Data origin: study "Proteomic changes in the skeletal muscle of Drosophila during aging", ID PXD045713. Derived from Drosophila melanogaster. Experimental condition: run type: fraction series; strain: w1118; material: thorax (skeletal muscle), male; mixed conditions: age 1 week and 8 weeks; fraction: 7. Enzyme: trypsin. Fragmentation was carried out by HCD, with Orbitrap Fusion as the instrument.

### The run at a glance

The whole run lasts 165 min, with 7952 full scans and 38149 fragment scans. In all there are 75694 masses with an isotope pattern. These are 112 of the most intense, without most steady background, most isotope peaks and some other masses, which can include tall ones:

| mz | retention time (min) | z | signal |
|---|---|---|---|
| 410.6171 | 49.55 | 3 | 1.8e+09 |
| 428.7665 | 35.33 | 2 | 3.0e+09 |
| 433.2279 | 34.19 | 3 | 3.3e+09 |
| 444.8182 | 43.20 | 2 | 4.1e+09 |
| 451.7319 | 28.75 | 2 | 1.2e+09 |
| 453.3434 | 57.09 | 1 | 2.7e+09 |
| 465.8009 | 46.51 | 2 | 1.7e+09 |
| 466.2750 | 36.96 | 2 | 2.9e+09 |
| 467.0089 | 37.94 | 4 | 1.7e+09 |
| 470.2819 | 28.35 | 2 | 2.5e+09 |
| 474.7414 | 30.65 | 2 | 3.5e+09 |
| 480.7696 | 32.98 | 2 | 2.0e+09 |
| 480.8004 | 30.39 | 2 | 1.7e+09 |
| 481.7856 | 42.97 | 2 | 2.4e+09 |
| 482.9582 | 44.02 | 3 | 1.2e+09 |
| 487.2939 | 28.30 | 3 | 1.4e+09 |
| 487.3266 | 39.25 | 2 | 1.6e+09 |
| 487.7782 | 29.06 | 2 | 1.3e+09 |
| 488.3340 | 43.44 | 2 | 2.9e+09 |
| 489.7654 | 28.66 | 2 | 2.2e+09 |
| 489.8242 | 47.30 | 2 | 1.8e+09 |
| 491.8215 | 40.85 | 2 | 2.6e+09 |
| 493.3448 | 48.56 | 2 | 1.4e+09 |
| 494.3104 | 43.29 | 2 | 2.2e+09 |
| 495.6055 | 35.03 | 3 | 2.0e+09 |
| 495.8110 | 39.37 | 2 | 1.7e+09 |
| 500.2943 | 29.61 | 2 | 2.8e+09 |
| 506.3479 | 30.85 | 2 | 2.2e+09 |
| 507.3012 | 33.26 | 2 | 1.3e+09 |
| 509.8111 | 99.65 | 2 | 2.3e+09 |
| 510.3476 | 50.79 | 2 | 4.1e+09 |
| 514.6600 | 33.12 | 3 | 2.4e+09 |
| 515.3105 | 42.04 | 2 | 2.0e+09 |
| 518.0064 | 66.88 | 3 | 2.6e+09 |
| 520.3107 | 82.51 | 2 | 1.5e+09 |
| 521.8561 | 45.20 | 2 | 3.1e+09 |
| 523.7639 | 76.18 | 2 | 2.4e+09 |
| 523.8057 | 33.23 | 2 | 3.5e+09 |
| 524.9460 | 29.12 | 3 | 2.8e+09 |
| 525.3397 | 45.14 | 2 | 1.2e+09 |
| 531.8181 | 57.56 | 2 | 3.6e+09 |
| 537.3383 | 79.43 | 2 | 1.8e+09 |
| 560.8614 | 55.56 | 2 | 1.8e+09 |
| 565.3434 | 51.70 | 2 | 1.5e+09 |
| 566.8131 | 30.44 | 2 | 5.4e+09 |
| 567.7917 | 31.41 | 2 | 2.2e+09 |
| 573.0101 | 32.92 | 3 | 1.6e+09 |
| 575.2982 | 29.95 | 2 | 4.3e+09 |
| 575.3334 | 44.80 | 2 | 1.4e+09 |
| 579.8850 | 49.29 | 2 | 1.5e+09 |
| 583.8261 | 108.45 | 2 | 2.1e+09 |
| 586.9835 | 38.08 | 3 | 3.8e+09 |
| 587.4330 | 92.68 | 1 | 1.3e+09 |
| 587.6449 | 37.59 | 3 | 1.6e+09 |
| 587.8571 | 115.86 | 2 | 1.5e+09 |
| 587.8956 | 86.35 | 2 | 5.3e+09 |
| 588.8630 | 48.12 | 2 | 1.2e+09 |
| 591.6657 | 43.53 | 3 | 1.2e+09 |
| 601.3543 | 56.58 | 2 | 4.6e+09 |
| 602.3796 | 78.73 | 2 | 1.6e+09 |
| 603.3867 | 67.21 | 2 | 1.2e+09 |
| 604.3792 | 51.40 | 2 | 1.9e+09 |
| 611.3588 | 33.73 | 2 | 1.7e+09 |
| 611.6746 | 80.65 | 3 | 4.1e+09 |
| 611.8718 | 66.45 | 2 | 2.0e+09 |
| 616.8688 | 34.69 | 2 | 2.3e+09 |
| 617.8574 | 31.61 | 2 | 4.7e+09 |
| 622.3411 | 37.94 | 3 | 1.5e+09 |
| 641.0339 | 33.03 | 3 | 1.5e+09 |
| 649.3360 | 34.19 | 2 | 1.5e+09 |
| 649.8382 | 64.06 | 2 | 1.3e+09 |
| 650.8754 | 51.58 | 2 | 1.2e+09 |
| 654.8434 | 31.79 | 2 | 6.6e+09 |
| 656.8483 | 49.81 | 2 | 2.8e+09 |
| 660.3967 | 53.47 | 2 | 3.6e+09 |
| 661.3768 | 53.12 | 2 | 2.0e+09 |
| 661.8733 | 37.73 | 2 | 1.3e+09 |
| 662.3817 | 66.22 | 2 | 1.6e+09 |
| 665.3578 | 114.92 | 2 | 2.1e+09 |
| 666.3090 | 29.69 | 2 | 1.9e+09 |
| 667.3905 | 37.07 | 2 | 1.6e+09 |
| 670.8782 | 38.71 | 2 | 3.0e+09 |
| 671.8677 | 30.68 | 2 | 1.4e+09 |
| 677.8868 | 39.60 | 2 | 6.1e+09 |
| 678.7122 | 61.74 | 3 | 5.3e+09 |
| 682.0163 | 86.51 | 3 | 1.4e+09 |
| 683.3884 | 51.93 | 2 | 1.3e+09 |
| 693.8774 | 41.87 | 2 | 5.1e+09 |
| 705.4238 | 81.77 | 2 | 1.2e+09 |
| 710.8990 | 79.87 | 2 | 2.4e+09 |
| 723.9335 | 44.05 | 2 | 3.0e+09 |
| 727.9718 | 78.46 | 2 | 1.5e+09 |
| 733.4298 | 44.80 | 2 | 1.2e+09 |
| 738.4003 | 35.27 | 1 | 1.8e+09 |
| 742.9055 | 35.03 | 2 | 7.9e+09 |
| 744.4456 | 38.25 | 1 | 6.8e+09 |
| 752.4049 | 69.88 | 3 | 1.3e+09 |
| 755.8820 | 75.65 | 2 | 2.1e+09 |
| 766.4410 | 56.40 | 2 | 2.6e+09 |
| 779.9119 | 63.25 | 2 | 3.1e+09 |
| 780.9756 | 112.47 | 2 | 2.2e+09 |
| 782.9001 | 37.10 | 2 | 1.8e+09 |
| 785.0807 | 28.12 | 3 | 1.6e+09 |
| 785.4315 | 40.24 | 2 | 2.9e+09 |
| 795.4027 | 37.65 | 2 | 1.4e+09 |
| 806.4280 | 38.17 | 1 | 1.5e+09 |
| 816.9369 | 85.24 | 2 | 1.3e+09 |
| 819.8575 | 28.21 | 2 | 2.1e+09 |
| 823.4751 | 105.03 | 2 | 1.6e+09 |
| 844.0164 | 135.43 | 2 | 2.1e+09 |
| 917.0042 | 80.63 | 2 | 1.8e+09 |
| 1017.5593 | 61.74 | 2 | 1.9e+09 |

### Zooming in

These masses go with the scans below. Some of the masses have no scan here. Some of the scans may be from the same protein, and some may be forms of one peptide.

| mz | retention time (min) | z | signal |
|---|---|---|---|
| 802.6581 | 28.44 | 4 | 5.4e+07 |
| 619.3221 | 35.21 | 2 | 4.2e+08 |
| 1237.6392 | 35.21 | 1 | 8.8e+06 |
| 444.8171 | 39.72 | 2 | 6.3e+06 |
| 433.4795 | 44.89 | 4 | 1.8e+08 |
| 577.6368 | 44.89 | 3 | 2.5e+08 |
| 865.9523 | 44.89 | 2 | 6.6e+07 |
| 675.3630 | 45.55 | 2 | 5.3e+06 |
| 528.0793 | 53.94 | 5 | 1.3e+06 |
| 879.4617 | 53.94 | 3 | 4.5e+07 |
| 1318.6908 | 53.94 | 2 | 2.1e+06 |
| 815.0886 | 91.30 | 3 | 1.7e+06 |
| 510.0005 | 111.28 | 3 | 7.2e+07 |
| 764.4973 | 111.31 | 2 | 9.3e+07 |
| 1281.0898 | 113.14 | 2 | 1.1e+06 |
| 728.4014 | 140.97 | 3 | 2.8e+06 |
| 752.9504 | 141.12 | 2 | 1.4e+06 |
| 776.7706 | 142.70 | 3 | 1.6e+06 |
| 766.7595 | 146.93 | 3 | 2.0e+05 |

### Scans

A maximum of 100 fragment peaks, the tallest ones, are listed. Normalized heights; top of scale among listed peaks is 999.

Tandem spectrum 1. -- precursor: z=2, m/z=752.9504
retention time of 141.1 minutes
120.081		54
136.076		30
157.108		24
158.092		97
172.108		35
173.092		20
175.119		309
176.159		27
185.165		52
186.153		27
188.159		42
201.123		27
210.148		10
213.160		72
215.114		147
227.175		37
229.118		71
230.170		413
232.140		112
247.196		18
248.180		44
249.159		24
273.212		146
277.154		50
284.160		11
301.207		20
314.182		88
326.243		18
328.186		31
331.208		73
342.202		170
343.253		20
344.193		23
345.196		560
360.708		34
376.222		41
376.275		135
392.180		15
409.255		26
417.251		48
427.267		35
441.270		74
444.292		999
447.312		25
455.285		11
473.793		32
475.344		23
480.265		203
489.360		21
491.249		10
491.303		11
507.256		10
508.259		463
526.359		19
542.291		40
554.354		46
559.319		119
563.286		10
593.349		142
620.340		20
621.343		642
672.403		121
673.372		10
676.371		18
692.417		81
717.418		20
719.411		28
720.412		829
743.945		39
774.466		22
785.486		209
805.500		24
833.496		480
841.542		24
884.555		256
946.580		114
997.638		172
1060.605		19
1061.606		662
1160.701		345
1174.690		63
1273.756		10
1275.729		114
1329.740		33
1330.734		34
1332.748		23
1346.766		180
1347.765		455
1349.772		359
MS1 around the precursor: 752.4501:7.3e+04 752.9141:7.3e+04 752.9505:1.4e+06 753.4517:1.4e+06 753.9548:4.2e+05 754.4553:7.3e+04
Matched peaks: 175.119: y1, 232.140: y2, 331.208: y3, 444.292: y4, 559.319: y5, 672.403: y6, 785.486: y7, 884.555: y8, 997.638: y9, 1160.701: y10, 345.196: b1, 508.259: b2, 621.343: b3, 720.412: b4, 833.496: b5, 946.580: b6, 1061.606: b7, 1174.690: b8, 1273.756: b9, 157.108: y1-H2O, 158.092: y1-NH3, 215.114: y2-NH3, 314.182: y3-NH3, 427.267: y4-NH3, 542.291: y5-NH3, 480.265: a2, 593.349: a3, 692.417: a4, 805.500: a5, 743.945: prec-H2O^2+, 185.165: internal-LV-CO, 201.123: internal-LD-CO, 213.160: internal-LV, 227.175: internal-LL, 229.118: internal-LD, 249.159: internal-YL-CO, 277.154: internal-YL, 326.243: internal-LVL, 328.186: internal-DLV, 342.202: internal-LLD, 376.222: internal-YLV, 441.270: internal-VLLD, 455.285: internal-LLDL, 136.076: immonium Y, 230.170: intact tag
Putative peptide: [+229.1629]-DYLVLLDLVGR
P(correct): 99%
Also possible: none found

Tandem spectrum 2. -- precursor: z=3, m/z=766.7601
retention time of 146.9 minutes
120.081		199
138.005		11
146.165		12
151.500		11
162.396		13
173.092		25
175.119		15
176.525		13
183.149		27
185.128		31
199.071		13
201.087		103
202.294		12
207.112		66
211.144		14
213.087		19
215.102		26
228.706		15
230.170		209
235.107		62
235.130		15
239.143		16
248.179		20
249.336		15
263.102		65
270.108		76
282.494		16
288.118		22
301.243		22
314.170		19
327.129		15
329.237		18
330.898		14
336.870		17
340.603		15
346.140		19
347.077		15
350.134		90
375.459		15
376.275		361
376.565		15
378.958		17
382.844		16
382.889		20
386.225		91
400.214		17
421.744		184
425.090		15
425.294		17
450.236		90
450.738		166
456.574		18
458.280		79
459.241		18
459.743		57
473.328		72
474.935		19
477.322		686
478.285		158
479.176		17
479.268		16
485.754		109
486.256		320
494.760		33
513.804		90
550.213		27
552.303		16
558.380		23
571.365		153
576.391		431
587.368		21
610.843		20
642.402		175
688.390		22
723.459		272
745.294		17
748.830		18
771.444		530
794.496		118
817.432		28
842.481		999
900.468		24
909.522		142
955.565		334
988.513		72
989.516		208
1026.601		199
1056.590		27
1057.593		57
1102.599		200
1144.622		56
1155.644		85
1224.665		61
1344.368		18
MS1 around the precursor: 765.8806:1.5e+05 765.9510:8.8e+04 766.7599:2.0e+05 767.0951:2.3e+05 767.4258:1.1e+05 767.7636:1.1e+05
Matched peaks: 376.275: y1, 477.322: y2, 576.391: y3, 723.459: y4, 794.496: y5, 909.522: y6, 1056.590: y7, 329.237: b1, 458.280: b2, 571.365: b3, 642.402: b4, 771.444: b5, 842.481: b6, 955.565: b7, 1026.601: b8, 1155.644: b9, 558.380: y3-H2O, 1224.665: b10-H2O, 301.243: a1, 173.092: internal-AE-CO, 185.128: internal-LA, 201.087: internal-AE, 207.112: internal-SF-CO, 235.107: internal-SF, 263.102: internal-FD, 270.108: internal-AES-H2O, 288.118: internal-AES, 314.170: internal-ELA, 350.134: internal-SFD, 479.176: internal-ESFD, 120.081: immonium F, 230.170: intact tag
Putative peptide: [+229.1629]-VELAEAIAESFDAFVTK[+229.1629]
P(correct): 99%
Also possible: none found

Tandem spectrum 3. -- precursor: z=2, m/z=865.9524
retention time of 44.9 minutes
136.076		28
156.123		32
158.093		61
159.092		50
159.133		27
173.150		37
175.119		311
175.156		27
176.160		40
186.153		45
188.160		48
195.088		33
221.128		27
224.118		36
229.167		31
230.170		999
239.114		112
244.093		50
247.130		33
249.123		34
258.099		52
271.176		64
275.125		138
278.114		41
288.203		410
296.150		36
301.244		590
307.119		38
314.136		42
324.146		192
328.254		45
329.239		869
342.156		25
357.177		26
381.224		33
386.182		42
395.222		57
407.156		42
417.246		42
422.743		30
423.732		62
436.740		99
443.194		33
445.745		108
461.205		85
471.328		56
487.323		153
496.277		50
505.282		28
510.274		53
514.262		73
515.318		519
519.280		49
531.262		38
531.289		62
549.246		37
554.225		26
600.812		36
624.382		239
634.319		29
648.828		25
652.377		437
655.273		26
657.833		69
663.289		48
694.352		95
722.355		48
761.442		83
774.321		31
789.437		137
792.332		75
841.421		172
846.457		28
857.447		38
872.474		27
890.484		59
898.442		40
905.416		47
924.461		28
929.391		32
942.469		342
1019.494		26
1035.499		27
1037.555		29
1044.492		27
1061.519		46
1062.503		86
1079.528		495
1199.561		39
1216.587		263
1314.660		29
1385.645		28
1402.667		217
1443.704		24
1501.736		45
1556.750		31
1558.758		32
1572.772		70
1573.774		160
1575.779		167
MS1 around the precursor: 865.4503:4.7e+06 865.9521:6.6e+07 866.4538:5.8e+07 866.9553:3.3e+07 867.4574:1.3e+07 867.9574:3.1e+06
Matched peaks: 175.119: y1, 288.203: y2, 417.246: y3, 531.289: y4, 694.352: y5, 841.421: y6, 942.469: y7, 1079.528: y8, 1216.587: y9, 1402.667: y10, 329.239: b1, 515.318: b2, 652.377: b3, 789.437: b4, 890.484: b5, 445.745: b5^2+, 1037.555: b6, 519.280: b6^2+, 600.812: b7^2+, 1314.660: b8, 657.833: b8^2+, 1443.704: b9, 722.355: b9^2+, 158.093: y1-NH3, 271.176: y2-NH3, 514.262: y4-NH3, 924.461: y7-H2O, 1061.519: y8-H2O, 1062.503: y8-NH3, 531.262: y8-H2O^2+, 1199.561: y9-NH3, 1385.645: y10-NH3, 872.474: b5-H2O, 436.740: b5-H2O^2+, 510.274: b6-H2O^2+, 648.828: b8-H2O^2+, 301.244: a1, 487.323: a2, 624.382: a3, 761.442: a4, 857.447: prec-NH3^2+, 221.128: internal-TF-CO, 239.114: internal-HT, 244.093: internal-NE, 247.130: internal-HH-CO, 249.123: internal-TF, 275.125: internal-HH, 278.114: internal-YN, 296.150: internal-WH-CO, 324.146: internal-WH, 357.177: internal-NEL, 386.182: internal-HTF, 407.156: internal-YNE, 461.205: internal-WHH, 549.246: internal-HTFY, 554.225: internal-FYNE, 136.076: immonium Y, 159.092: immonium W, 230.170: intact tag
Putative peptide: [+229.1629]-VWHHTFYNELR
P(correct): 99%
Also possible: none found

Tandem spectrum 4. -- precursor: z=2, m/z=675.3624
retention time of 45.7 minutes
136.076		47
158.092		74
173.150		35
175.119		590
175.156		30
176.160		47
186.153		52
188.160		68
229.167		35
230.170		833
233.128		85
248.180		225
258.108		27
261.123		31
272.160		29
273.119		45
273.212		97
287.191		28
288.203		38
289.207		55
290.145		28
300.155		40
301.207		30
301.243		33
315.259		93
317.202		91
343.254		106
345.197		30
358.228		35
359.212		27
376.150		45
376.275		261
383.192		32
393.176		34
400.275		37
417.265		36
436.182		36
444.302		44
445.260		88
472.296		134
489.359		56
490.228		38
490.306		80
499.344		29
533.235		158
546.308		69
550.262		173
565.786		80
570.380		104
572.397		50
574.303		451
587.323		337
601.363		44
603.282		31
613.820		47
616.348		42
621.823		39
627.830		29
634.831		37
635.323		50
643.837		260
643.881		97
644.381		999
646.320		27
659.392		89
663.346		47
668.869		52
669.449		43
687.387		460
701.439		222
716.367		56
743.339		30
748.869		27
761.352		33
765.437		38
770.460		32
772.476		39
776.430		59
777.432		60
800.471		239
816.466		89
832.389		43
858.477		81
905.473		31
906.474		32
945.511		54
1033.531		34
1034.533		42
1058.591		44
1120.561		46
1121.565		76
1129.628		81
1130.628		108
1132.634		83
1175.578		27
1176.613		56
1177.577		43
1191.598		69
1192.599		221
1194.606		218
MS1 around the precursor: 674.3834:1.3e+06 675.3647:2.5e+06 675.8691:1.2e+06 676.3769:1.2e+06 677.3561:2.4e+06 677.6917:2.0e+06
Matched peaks: 175.119: y1, 290.145: y2, 550.262: y4, 663.346: y5, 776.430: y6, 905.473: y7, 1033.531: y8, 317.202: b1, 445.260: b2, 574.303: b3, 687.387: b4, 800.471: b5, 158.092: y1-NH3, 273.119: y2-NH3, 436.182: y3-NH3, 533.235: y4-NH3, 646.320: y5-NH3, 289.207: a1, 417.265: a2, 546.308: a3, 659.392: a4, 772.476: a5, 376.150: internal-PYD, 136.076: immonium Y, 230.170: intact tag, 906.474: y7 13C, 1034.533: y8 13C
Putative peptide: [+229.1629]-SQEIIPYDR
P(correct): 85%
Also possible: none found

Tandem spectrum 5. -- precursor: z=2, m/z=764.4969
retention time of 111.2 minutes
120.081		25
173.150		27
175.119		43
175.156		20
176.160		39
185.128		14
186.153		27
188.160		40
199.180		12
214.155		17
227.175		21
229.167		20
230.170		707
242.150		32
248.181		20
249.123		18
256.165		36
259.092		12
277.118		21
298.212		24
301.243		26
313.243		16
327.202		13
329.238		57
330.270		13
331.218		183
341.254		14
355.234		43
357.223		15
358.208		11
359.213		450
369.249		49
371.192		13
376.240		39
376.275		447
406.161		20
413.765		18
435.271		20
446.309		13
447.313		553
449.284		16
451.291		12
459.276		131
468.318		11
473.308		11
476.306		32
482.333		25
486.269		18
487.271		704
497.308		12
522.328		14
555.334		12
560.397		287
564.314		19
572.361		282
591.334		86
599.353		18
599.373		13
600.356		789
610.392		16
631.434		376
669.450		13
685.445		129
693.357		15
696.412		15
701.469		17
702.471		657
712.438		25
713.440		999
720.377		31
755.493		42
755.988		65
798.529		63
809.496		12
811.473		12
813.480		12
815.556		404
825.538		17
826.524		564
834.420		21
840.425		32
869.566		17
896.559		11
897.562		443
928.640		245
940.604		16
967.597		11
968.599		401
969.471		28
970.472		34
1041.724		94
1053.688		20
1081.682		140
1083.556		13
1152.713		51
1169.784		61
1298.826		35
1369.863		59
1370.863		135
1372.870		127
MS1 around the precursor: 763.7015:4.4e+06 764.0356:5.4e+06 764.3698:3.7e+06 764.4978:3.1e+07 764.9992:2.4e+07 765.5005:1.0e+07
Matched peaks: 376.275: y1, 447.313: y2, 560.397: y3, 631.434: y4, 702.471: y5, 815.556: y6, 928.640: y7, 1041.724: y8, 1169.784: y9, 359.213: b1, 487.271: b2, 600.356: b3, 713.440: b4, 826.524: b5, 897.562: b6, 968.599: b7, 1081.682: b8, 1152.713: b9, 685.445: y5-NH3, 798.529: y6-NH3, 696.412: b4-NH3, 809.496: b5-NH3, 331.218: a1, 459.276: a2, 572.361: a3, 869.566: a6, 940.604: a7, 1053.688: a8, 755.493: prec-H2O^2+, 755.988: prec-NH3^2+, 185.128: internal-IA, 199.180: internal-LL-CO, 214.155: internal-QL-CO, 227.175: internal-LL, 242.150: internal-QL, 256.165: internal-IAA, 298.212: internal-LIA, 327.202: internal-AAIA, 355.234: internal-QLL, 369.249: internal-LIAA, 468.318: internal-QLLI, 230.170: intact tag
Putative peptide: [+229.1629]-EQLLIAAIAK[+229.1629]
P(correct): 99%
Also possible: none found

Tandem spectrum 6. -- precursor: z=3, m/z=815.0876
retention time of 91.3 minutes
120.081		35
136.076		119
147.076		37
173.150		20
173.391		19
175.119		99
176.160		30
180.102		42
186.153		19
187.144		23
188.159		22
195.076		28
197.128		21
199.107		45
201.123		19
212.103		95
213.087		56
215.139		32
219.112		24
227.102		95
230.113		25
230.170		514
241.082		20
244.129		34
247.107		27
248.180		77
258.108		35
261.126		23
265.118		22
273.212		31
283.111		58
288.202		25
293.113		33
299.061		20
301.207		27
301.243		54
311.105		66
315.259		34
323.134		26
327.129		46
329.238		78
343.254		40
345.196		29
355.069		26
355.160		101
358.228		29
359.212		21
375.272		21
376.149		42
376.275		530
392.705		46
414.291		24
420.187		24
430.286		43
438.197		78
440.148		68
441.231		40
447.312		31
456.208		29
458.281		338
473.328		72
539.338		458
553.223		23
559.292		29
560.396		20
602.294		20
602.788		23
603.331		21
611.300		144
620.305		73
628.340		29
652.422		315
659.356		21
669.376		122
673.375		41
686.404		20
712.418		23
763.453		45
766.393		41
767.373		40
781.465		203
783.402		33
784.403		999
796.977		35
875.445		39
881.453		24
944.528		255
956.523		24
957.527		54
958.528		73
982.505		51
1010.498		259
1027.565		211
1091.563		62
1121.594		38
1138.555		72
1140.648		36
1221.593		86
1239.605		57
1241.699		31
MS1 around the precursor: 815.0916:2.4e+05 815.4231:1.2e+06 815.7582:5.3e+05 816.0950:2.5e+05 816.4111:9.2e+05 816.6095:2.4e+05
Matched peaks: 376.275: y1, 539.338: y2, 652.422: y3, 781.465: y4, 944.528: y5, 1091.563: y6, 329.238: b1, 458.281: b2, 669.376: b4, 784.403: b5, 881.453: b6, 1010.498: b7, 1138.555: b8, 1239.605: b9, 763.453: y4-H2O, 1027.565: y6-CH4SO, 1140.648: y7-CH4SO, 1241.699: y8-CH4SO, 766.393: b5-H2O, 767.373: b5-NH3, 1221.593: b9-H2O, 301.243: a1, 430.286: a2, 982.505: a7, 187.144: internal-TI-CO, 197.128: internal-TI-H2O, 199.107: internal-EP-CO, 212.103: internal-PN, 213.087: internal-DP, 215.139: internal-TI, 227.102: internal-EP, 230.113: internal-QT, 258.108: internal-EQ, 261.126: internal-IM[+15.9949], 265.118: internal-YE-CO, 283.111: internal-M[+15.9949]Y-CO, 293.113: internal-YE, 311.105: internal-M[+15.9949]Y, 327.129: internal-PND, 355.160: internal-PEQ, 440.148: internal-M[+15.9949]YE, 456.208: internal-PEQT, 553.223: internal-PNDPE, 136.076: immonium Y, 230.170: intact tag
Putative peptide: [+229.1629]-VEPNDPEQTIM[+15.9949]YELYK[+229.1629]
P(correct): 99%
Also possible: none found

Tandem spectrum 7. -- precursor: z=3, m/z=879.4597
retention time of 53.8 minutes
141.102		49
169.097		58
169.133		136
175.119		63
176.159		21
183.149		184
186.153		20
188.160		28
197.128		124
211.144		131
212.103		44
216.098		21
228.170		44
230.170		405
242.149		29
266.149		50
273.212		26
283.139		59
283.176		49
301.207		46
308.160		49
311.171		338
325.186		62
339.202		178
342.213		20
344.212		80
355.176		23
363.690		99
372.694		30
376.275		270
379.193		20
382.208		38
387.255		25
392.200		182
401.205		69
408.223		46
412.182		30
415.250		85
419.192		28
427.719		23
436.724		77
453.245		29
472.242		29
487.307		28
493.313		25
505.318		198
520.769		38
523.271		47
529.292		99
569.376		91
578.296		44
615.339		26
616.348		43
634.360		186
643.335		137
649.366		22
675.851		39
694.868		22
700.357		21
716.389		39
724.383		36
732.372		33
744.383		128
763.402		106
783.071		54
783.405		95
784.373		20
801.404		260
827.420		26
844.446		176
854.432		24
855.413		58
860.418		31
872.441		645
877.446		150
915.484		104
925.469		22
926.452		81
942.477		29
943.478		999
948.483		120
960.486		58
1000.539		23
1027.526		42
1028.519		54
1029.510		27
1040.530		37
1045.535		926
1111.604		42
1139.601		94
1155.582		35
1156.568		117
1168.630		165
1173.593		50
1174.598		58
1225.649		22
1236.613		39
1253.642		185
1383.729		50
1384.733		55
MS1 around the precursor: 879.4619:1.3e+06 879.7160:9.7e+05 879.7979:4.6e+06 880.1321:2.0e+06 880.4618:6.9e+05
Matched peaks: 376.275: y1, 505.318: y2, 634.360: y3, 763.402: y4, 382.208: y4^2+, 877.446: y5, 948.483: y6, 1045.535: y7, 523.271: y7^2+, 1173.593: y8, 1383.729: y10, 344.212: b1, 415.250: b2, 529.292: b3, 643.335: b4, 744.383: b5, 801.404: b6, 872.441: b7, 943.478: b8, 1040.530: b9, 1139.601: b10, 1253.642: b11, 487.307: y2-H2O, 616.348: y3-H2O, 860.418: y5-NH3, 1027.526: y7-H2O, 1155.582: y8-H2O, 1156.568: y8-NH3, 578.296: y8-H2O^2+, 784.373: b6-NH3, 854.432: b7-H2O, 855.413: b7-NH3, 925.469: b8-H2O, 926.452: b8-NH3, 1236.613: b11-NH3, 387.255: a2, 615.339: a4, 716.389: a5, 844.446: a7, 915.484: a8, 1111.604: a10, 1225.649: a11, 141.102: internal-AP-CO, 169.097: internal-AP, 169.133: internal-PV-CO, 183.149: internal-PL-CO, 197.128: internal-PV, 211.144: internal-PL, 212.103: internal-NP, 216.098: internal-NT, 242.149: internal-LQ, 283.139: internal-PAN, 311.171: internal-PVN, 325.186: internal-NPL, 339.202: internal-PLQ, 408.223: internal-PVNP, 412.182: internal-PANE, 453.245: internal-NPLQ, 649.366: internal-PVNPLQ, 230.170: intact tag, 1174.598: y8 13C, 1384.733: y10 13C
Putative peptide: [+229.1629]-NANNTGAAPVNPLQPANEEEK[+229.1629]
P(correct): 99%
Also possible: none found

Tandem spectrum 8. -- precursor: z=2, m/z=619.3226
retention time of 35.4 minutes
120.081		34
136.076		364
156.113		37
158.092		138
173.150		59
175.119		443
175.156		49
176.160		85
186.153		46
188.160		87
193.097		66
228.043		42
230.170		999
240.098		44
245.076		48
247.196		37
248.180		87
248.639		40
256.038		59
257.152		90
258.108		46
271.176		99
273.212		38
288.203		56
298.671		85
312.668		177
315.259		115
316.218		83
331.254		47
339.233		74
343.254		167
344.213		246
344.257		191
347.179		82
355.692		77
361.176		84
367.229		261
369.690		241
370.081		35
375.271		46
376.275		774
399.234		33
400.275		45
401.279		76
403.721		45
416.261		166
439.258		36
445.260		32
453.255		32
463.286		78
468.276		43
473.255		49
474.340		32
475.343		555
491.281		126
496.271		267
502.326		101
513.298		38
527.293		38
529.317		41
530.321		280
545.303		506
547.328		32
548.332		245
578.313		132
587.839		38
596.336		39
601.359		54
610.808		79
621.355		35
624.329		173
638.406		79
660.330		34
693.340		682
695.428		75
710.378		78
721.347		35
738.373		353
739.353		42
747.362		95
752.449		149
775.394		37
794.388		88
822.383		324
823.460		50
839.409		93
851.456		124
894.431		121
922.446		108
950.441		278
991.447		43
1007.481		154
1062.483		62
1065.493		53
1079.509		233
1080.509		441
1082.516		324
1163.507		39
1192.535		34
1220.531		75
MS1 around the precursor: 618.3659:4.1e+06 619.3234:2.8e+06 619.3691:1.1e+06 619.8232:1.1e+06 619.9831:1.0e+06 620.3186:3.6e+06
Matched peaks: 175.119: y1, 288.203: y2, 416.261: y3, 545.303: y4, 660.330: y5, 747.362: y6, 894.431: y7, 344.213: b1, 491.281: b2, 578.313: b3, 693.340: b4, 822.383: b5, 950.441: b6, 158.092: y1-NH3, 271.176: y2-NH3, 399.234: y3-NH3, 527.293: y4-H2O, 316.218: a1, 463.286: a2, 794.388: a5, 922.446: a6, 610.808: prec-NH3^2+, 120.081: immonium F, 230.170: intact tag
Putative peptide: [+229.1629]-NFSDEQLR
P(correct): 99%
Also possible: none found

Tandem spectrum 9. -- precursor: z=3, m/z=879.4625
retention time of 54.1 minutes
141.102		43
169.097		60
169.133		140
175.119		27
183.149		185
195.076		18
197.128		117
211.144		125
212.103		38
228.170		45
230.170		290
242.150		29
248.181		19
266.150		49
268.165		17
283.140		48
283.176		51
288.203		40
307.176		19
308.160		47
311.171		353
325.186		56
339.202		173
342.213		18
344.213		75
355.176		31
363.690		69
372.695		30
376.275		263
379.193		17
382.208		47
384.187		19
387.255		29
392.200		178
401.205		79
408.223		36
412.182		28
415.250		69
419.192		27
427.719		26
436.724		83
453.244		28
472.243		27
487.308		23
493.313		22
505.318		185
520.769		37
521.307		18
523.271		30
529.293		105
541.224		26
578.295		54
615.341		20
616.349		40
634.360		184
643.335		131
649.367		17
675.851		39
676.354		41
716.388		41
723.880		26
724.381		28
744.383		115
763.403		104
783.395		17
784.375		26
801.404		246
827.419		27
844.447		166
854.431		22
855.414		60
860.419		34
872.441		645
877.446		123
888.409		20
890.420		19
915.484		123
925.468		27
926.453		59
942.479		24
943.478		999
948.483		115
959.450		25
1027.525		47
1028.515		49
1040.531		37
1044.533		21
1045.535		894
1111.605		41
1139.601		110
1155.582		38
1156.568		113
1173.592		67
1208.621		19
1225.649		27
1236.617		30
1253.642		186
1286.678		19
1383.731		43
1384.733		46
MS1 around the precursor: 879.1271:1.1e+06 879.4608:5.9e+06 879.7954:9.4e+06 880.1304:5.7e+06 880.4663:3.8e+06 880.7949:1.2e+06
The same precursor as scan 7 and at about the same time. Shared peaks include scan 7's y4, y4^2+, y5, y6, y7, y7^2+, y8 and y10.
Matched peaks: 376.275: y1, 505.318: y2, 634.360: y3, 763.403: y4, 382.208: y4^2+, 877.446: y5, 948.483: y6, 1045.535: y7, 523.271: y7^2+, 1173.592: y8, 1286.678: y9, 1383.731: y10, 344.213: b1, 415.250: b2, 529.293: b3, 643.335: b4, 744.383: b5, 801.404: b6, 872.441: b7, 943.478: b8, 1040.531: b9, 1139.601: b10, 1253.642: b11, 487.308: y2-H2O, 616.349: y3-H2O, 860.419: y5-NH3, 1027.525: y7-H2O, 1028.515: y7-NH3, 1155.582: y8-H2O, 1156.568: y8-NH3, 578.295: y8-H2O^2+, 783.395: b6-H2O, 784.375: b6-NH3, 854.431: b7-H2O, 855.414: b7-NH3, 925.468: b8-H2O, 926.453: b8-NH3, 1236.617: b11-NH3, 387.255: a2, 615.341: a4, 716.388: a5, 844.447: a7, 915.484: a8, 1111.605: a10, 1225.649: a11, 141.102: internal-AP-CO, 169.097: internal-AP, 169.133: internal-PV-CO, 183.149: internal-PL-CO, 197.128: internal-PV, 211.144: internal-PL, 212.103: internal-NP, 242.150: internal-LQ, 268.165: internal-APV, 283.140: internal-PAN, 311.171: internal-PVN, 325.186: internal-NPL, 339.202: internal-PLQ, 408.223: internal-PVNP, 412.182: internal-PANE, 453.244: internal-NPLQ, 521.307: internal-PVNPL, 541.224: internal-PANEE, 649.367: internal-PVNPLQ, 230.170: intact tag, 1384.733: y10 13C
Putative peptide: [+229.1629]-NANNTGAAPVNPLQPANEEEK[+229.1629]
P(correct): 99%
Also possible: none found

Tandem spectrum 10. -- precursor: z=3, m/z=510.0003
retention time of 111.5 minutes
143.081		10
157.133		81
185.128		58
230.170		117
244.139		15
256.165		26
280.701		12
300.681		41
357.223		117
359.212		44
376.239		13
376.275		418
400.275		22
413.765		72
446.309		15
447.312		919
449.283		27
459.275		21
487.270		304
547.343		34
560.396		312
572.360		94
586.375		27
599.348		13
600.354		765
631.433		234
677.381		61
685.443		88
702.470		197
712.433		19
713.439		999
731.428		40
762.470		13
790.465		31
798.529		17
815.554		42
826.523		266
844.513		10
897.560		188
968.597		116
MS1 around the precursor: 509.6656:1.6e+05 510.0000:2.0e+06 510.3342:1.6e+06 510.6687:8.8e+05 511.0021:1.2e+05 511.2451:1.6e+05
Same neutral mass as scan 5, in a different charge state and at about the same time. The peaks in common include that scan's b6, b7, y1, y2, y3, y4, y5 and y6.
Matched peaks: 376.275: y1, 447.312: y2, 560.396: y3, 280.701: y3^2+, 631.433: y4, 702.470: y5, 815.554: y6, 359.212: b1, 487.270: b2, 600.354: b3, 713.439: b4, 826.523: b5, 897.560: b6, 968.597: b7, 685.443: y5-NH3, 798.529: y6-NH3, 459.275: a2, 572.360: a3, 143.081: internal-AA, 157.133: internal-IA-CO, 185.128: internal-IA, 256.165: internal-IAA, 230.170: intact tag
Putative peptide: [+229.1629]-EQLLIAAIAK[+229.1629]
P(correct): 99%
Also possible: none found

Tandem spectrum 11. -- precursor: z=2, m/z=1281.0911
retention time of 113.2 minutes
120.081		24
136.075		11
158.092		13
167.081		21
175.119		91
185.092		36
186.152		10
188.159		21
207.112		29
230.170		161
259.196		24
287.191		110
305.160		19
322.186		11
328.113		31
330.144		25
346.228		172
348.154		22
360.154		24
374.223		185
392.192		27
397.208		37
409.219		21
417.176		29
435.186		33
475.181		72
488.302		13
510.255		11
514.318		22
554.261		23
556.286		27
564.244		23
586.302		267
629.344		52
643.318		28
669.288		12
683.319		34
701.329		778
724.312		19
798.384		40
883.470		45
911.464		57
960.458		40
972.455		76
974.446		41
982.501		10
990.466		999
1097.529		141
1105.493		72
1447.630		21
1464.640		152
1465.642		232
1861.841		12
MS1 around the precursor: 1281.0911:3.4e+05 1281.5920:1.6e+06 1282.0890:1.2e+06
Matched peaks: 175.119: y1, 322.186: y2, 409.219: y3, 556.286: y4, 643.318: y5, 990.466: y8, 1105.493: y9, 1464.640: y12, 287.191: b1, 374.223: b2, 586.302: b4, 701.329: b5, 798.384: b6, 911.464: b7, 982.501: b8, 1097.529: b9, 158.092: y1-NH3, 305.160: y2-NH3, 392.192: y3-NH3, 972.455: y8-H2O, 724.312: y12-NH3^2+, 683.319: b5-H2O, 259.196: a1, 346.228: a2, 883.470: a7, 167.081: internal-SP-H2O, 185.092: internal-SP, 328.113: internal-PDD, 330.144: internal-PSY-H2O, 348.154: internal-PSY, 360.154: internal-DPF, 397.208: internal-DPLA, 435.186: internal-PSYS, 475.181: internal-DPFD, 669.288: internal-PSYSFS, 120.081: immonium F, 136.075: immonium Y, 230.170: intact tag, 1465.642: y12 13C
Putative peptide: [+229.1629]-GSPDDPLADPFDDPSYSFSFR
P(correct): 99%
Also possible: none found

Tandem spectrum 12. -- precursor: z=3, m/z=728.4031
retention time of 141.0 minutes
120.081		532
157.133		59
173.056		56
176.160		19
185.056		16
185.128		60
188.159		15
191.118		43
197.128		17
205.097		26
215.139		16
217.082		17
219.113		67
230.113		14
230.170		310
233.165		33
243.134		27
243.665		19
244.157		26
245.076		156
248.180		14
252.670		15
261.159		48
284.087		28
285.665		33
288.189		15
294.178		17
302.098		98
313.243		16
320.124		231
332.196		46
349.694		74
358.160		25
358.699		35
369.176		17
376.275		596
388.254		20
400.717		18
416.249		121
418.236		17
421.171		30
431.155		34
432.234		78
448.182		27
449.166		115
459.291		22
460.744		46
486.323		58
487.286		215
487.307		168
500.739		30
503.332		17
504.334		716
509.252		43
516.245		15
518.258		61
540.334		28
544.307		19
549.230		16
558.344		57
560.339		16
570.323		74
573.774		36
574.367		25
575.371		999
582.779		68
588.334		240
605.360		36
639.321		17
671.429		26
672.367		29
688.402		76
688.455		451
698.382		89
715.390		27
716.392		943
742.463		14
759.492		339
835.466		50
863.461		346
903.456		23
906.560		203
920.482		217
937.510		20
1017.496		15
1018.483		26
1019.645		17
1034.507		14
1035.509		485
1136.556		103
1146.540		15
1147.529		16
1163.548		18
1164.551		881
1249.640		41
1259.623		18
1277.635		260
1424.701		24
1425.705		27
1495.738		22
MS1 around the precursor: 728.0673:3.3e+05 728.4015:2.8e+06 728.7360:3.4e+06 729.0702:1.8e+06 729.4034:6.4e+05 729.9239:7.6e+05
Matched peaks: 376.275: y1, 504.334: y2, 252.670: y2^2+, 575.371: y3, 288.189: y3^2+, 688.455: y4, 759.492: y5, 906.560: y6, 1019.645: y7, 416.249: b1, 487.286: b2, 588.334: b3, 716.392: b4, 863.461: b5, 920.482: b6, 1035.509: b7, 1164.551: b8, 1277.635: b9, 1424.701: b10, 1495.738: b11, 486.323: y2-H2O, 487.307: y2-NH3, 244.157: y2-NH3^2+, 558.344: y3-NH3, 671.429: y4-NH3, 742.463: y5-NH3, 570.323: b3-H2O, 698.382: b4-H2O, 903.456: b6-NH3, 1017.496: b7-H2O, 1018.483: b7-NH3, 1146.540: b8-H2O, 1147.529: b8-NH3, 1259.623: b9-H2O, 388.254: a1, 459.291: a2, 560.339: a3, 688.402: a4, 835.466: a5, 1136.556: a8, 1249.640: a9, 157.133: internal-AL-CO, 173.056: internal-GD, 185.128: internal-AL, 191.118: internal-FA-CO, 205.097: internal-FG, 215.139: internal-EL-CO, 217.082: internal-DE-CO, 219.113: internal-FA, 230.113: internal-TQ, 233.165: internal-LF-CO, 243.134: internal-EL, 245.076: internal-DE, 261.159: internal-LF, 284.087: internal-GDE-H2O, 302.098: internal-GDE, 320.124: internal-FGD, 332.196: internal-LFA, 358.160: internal-DEL, 448.182: internal-QFGD, 449.166: internal-FGDE, 120.081: immonium F, 230.170: intact tag, 1425.705: b10 13C
Putative peptide: [+229.1629]-WATQFGDELFALAQK[+229.1629]
P(correct): 99%
Also possible: none found

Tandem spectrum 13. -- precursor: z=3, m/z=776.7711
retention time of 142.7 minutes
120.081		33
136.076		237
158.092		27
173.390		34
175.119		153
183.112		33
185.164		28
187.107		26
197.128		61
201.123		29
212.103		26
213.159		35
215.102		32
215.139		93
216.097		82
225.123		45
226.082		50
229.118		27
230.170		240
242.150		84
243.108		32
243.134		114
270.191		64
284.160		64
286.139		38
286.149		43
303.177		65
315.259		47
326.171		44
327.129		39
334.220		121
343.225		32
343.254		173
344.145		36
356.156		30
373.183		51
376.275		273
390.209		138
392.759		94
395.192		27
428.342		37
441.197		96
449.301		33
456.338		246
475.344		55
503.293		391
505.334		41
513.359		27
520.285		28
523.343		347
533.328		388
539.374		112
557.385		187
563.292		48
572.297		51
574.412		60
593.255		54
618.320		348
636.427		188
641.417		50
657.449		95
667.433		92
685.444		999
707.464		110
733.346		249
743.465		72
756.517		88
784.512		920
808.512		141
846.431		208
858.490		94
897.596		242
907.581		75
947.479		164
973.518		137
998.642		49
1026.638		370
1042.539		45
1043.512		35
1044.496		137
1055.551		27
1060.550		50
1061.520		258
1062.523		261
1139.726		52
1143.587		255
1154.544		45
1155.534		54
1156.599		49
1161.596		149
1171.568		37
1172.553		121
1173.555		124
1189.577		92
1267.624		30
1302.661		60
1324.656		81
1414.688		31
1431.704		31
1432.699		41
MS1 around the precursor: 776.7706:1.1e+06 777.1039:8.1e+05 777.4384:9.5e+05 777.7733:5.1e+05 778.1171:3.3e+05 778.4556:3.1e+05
Matched peaks: 175.119: y1, 303.177: y2, 390.209: y3, 503.293: y4, 618.320: y5, 733.346: y6, 846.431: y7, 947.479: y8, 1061.520: y9, 1189.577: y10, 1302.661: y11, 1431.704: y12, 343.254: b1, 456.338: b2, 557.385: b3, 685.444: b4, 784.512: b5, 897.596: b6, 1026.638: b7, 1139.726: b8, 158.092: y1-NH3, 286.149: y2-NH3, 373.183: y3-NH3, 1043.512: y9-H2O, 1044.496: y9-NH3, 1171.568: y10-H2O, 1172.553: y10-NH3, 1414.688: y12-NH3, 539.374: b3-H2O, 667.433: b4-H2O, 315.259: a1, 428.342: a2, 657.449: a4, 756.517: a5, 998.642: a7, 183.112: internal-LS-H2O, 185.164: internal-VL-CO, 197.128: internal-IT-H2O, 201.123: internal-LS, 213.159: internal-VL, 215.139: internal-IT, 216.097: internal-NT, 225.123: internal-LE-H2O, 229.118: internal-LD, 242.150: internal-LQ, 243.108: internal-QN, 243.134: internal-LE, 344.145: internal-LDD, 230.170: intact tag, 1062.523: y9 13C, 1173.555: y10-NH3 13C, 1432.699: y12 13C
Putative peptide: [+229.1629]-LITQVLELQNTLDDLSQR
P(correct): 99%
Also possible: none found

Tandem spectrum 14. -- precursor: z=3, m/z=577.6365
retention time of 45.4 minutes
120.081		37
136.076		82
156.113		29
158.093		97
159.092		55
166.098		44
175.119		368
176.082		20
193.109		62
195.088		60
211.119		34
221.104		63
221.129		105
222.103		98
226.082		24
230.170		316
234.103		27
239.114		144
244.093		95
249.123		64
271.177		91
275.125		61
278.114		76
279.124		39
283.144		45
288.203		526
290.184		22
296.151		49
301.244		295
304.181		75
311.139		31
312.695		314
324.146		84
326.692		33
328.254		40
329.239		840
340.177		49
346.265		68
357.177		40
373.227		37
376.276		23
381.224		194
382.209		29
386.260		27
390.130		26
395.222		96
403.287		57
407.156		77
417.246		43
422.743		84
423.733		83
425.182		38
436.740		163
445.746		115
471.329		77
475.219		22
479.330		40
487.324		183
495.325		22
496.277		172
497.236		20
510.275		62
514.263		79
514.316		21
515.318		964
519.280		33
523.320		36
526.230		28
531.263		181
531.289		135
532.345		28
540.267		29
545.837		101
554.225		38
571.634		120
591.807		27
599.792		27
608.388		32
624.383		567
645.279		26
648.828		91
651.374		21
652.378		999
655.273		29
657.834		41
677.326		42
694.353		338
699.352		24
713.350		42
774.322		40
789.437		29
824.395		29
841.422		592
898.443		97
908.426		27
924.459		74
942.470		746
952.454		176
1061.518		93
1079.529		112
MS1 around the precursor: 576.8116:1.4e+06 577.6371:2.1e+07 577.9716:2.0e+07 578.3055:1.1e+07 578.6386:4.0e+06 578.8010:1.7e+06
The same neutral mass as scan 3, in a different charge state. Shared peaks include scan 3's y1, y2, y3, y4, y5, y6, y7 and y8.
Matched peaks: 175.119: y1, 288.203: y2, 417.246: y3, 531.289: y4, 694.353: y5, 841.422: y6, 942.470: y7, 1079.529: y8, 540.267: y8^2+, 329.239: b1, 515.318: b2, 652.378: b3, 326.692: b3^2+, 789.437: b4, 395.222: b4^2+, 445.746: b5^2+, 519.280: b6^2+, 657.834: b8^2+, 158.093: y1-NH3, 271.177: y2-NH3, 514.263: y4-NH3, 677.326: y5-NH3, 824.395: y6-NH3, 924.459: y7-H2O, 1061.518: y8-H2O, 531.263: y8-H2O^2+, 599.792: y9-H2O^2+, 436.740: b5-H2O^2+, 510.275: b6-H2O^2+, 591.807: b7-H2O^2+, 648.828: b8-H2O^2+, 713.350: b9-H2O^2+, 301.244: a1, 487.324: a2, 624.383: a3, 571.634: prec-H2O^3+, 211.119: internal-HT-CO, 221.104: internal-HT-H2O, 221.129: internal-TF-CO, 226.082: internal-NE-H2O, 239.114: internal-HT, 244.093: internal-NE, 249.123: internal-TF, 275.125: internal-HH, 278.114: internal-YN, 283.144: internal-FY-CO, 296.151: internal-WH-CO, 311.139: internal-FY, 324.146: internal-WH, 357.177: internal-NEL, 407.156: internal-YNE, 425.182: internal-FYN, 526.230: internal-TFYN, 554.225: internal-FYNE, 120.081: immonium F, 136.076: immonium Y, 159.092: immonium W, 230.170: intact tag
Putative peptide: [+229.1629]-VWHHTFYNELR
P(correct): 99%
Also possible: none found

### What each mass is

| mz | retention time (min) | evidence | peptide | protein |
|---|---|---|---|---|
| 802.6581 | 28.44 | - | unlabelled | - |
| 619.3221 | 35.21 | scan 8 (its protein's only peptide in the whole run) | [+229.1629]-NFSDEQLR | Chd64 (rests on one peptide) |
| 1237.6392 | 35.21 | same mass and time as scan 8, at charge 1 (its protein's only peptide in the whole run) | [+229.1629]-NFSDEQLR | Chd64 (rests on one peptide) |
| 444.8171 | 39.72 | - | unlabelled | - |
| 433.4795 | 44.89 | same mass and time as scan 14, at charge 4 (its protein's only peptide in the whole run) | [+229.1629]-VWHHTFYNELR | Act79B (rests on one peptide) |
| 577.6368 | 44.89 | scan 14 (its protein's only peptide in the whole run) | [+229.1629]-VWHHTFYNELR | Act79B (rests on one peptide) |
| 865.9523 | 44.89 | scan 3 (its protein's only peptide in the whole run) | [+229.1629]-VWHHTFYNELR | Act79B (rests on one peptide) |
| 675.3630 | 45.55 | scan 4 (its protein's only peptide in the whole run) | [+229.1629]-SQEIIPYDR | Ptp69D (rests on one peptide) |
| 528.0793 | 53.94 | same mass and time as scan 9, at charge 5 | [+229.1629]-NANNTGAAPVNPLQPANEEEK[+229.1629] | LD44914p (Q95TK5) |
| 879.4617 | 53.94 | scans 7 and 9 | [+229.1629]-NANNTGAAPVNPLQPANEEEK[+229.1629] | LD44914p (Q95TK5) |
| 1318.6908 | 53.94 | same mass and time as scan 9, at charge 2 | [+229.1629]-NANNTGAAPVNPLQPANEEEK[+229.1629] | LD44914p (Q95TK5) |
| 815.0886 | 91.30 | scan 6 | [+229.1629]-VEPNDPEQTIM[+15.9949]YELYK[+229.1629] | LD44914p (Q95TK5) |
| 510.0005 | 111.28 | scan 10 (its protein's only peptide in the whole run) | [+229.1629]-EQLLIAAIAK[+229.1629] | CCT7 (rests on one peptide) |
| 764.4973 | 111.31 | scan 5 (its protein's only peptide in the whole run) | [+229.1629]-EQLLIAAIAK[+229.1629] | CCT7 (rests on one peptide) |
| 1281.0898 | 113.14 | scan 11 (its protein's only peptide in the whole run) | [+229.1629]-GSPDDPLADPFDDPSYSFSFR | Cpr73D (rests on one peptide) |
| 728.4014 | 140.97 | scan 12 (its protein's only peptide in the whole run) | [+229.1629]-WATQFGDELFALAQK[+229.1629] | Ca-Ma2d (rests on one peptide) |
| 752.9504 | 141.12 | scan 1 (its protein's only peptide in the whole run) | [+229.1629]-DYLVLLDLVGR | Zw10 (rests on one peptide) |
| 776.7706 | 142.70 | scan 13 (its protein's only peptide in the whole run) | [+229.1629]-LITQVLELQNTLDDLSQR | GEO08385p1 (Q9VB51) (rests on one peptide) |
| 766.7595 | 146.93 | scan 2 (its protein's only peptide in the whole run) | [+229.1629]-VELAEAIAESFDAFVTK[+229.1629] | IntS3 (rests on one peptide) |

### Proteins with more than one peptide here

- Scans 6, 7 and 9: 2 peptides of LD44914p (Dmel\CG1635, Q95TK5). These scans cover residues 226-246 and 270-285 of its 448 residues.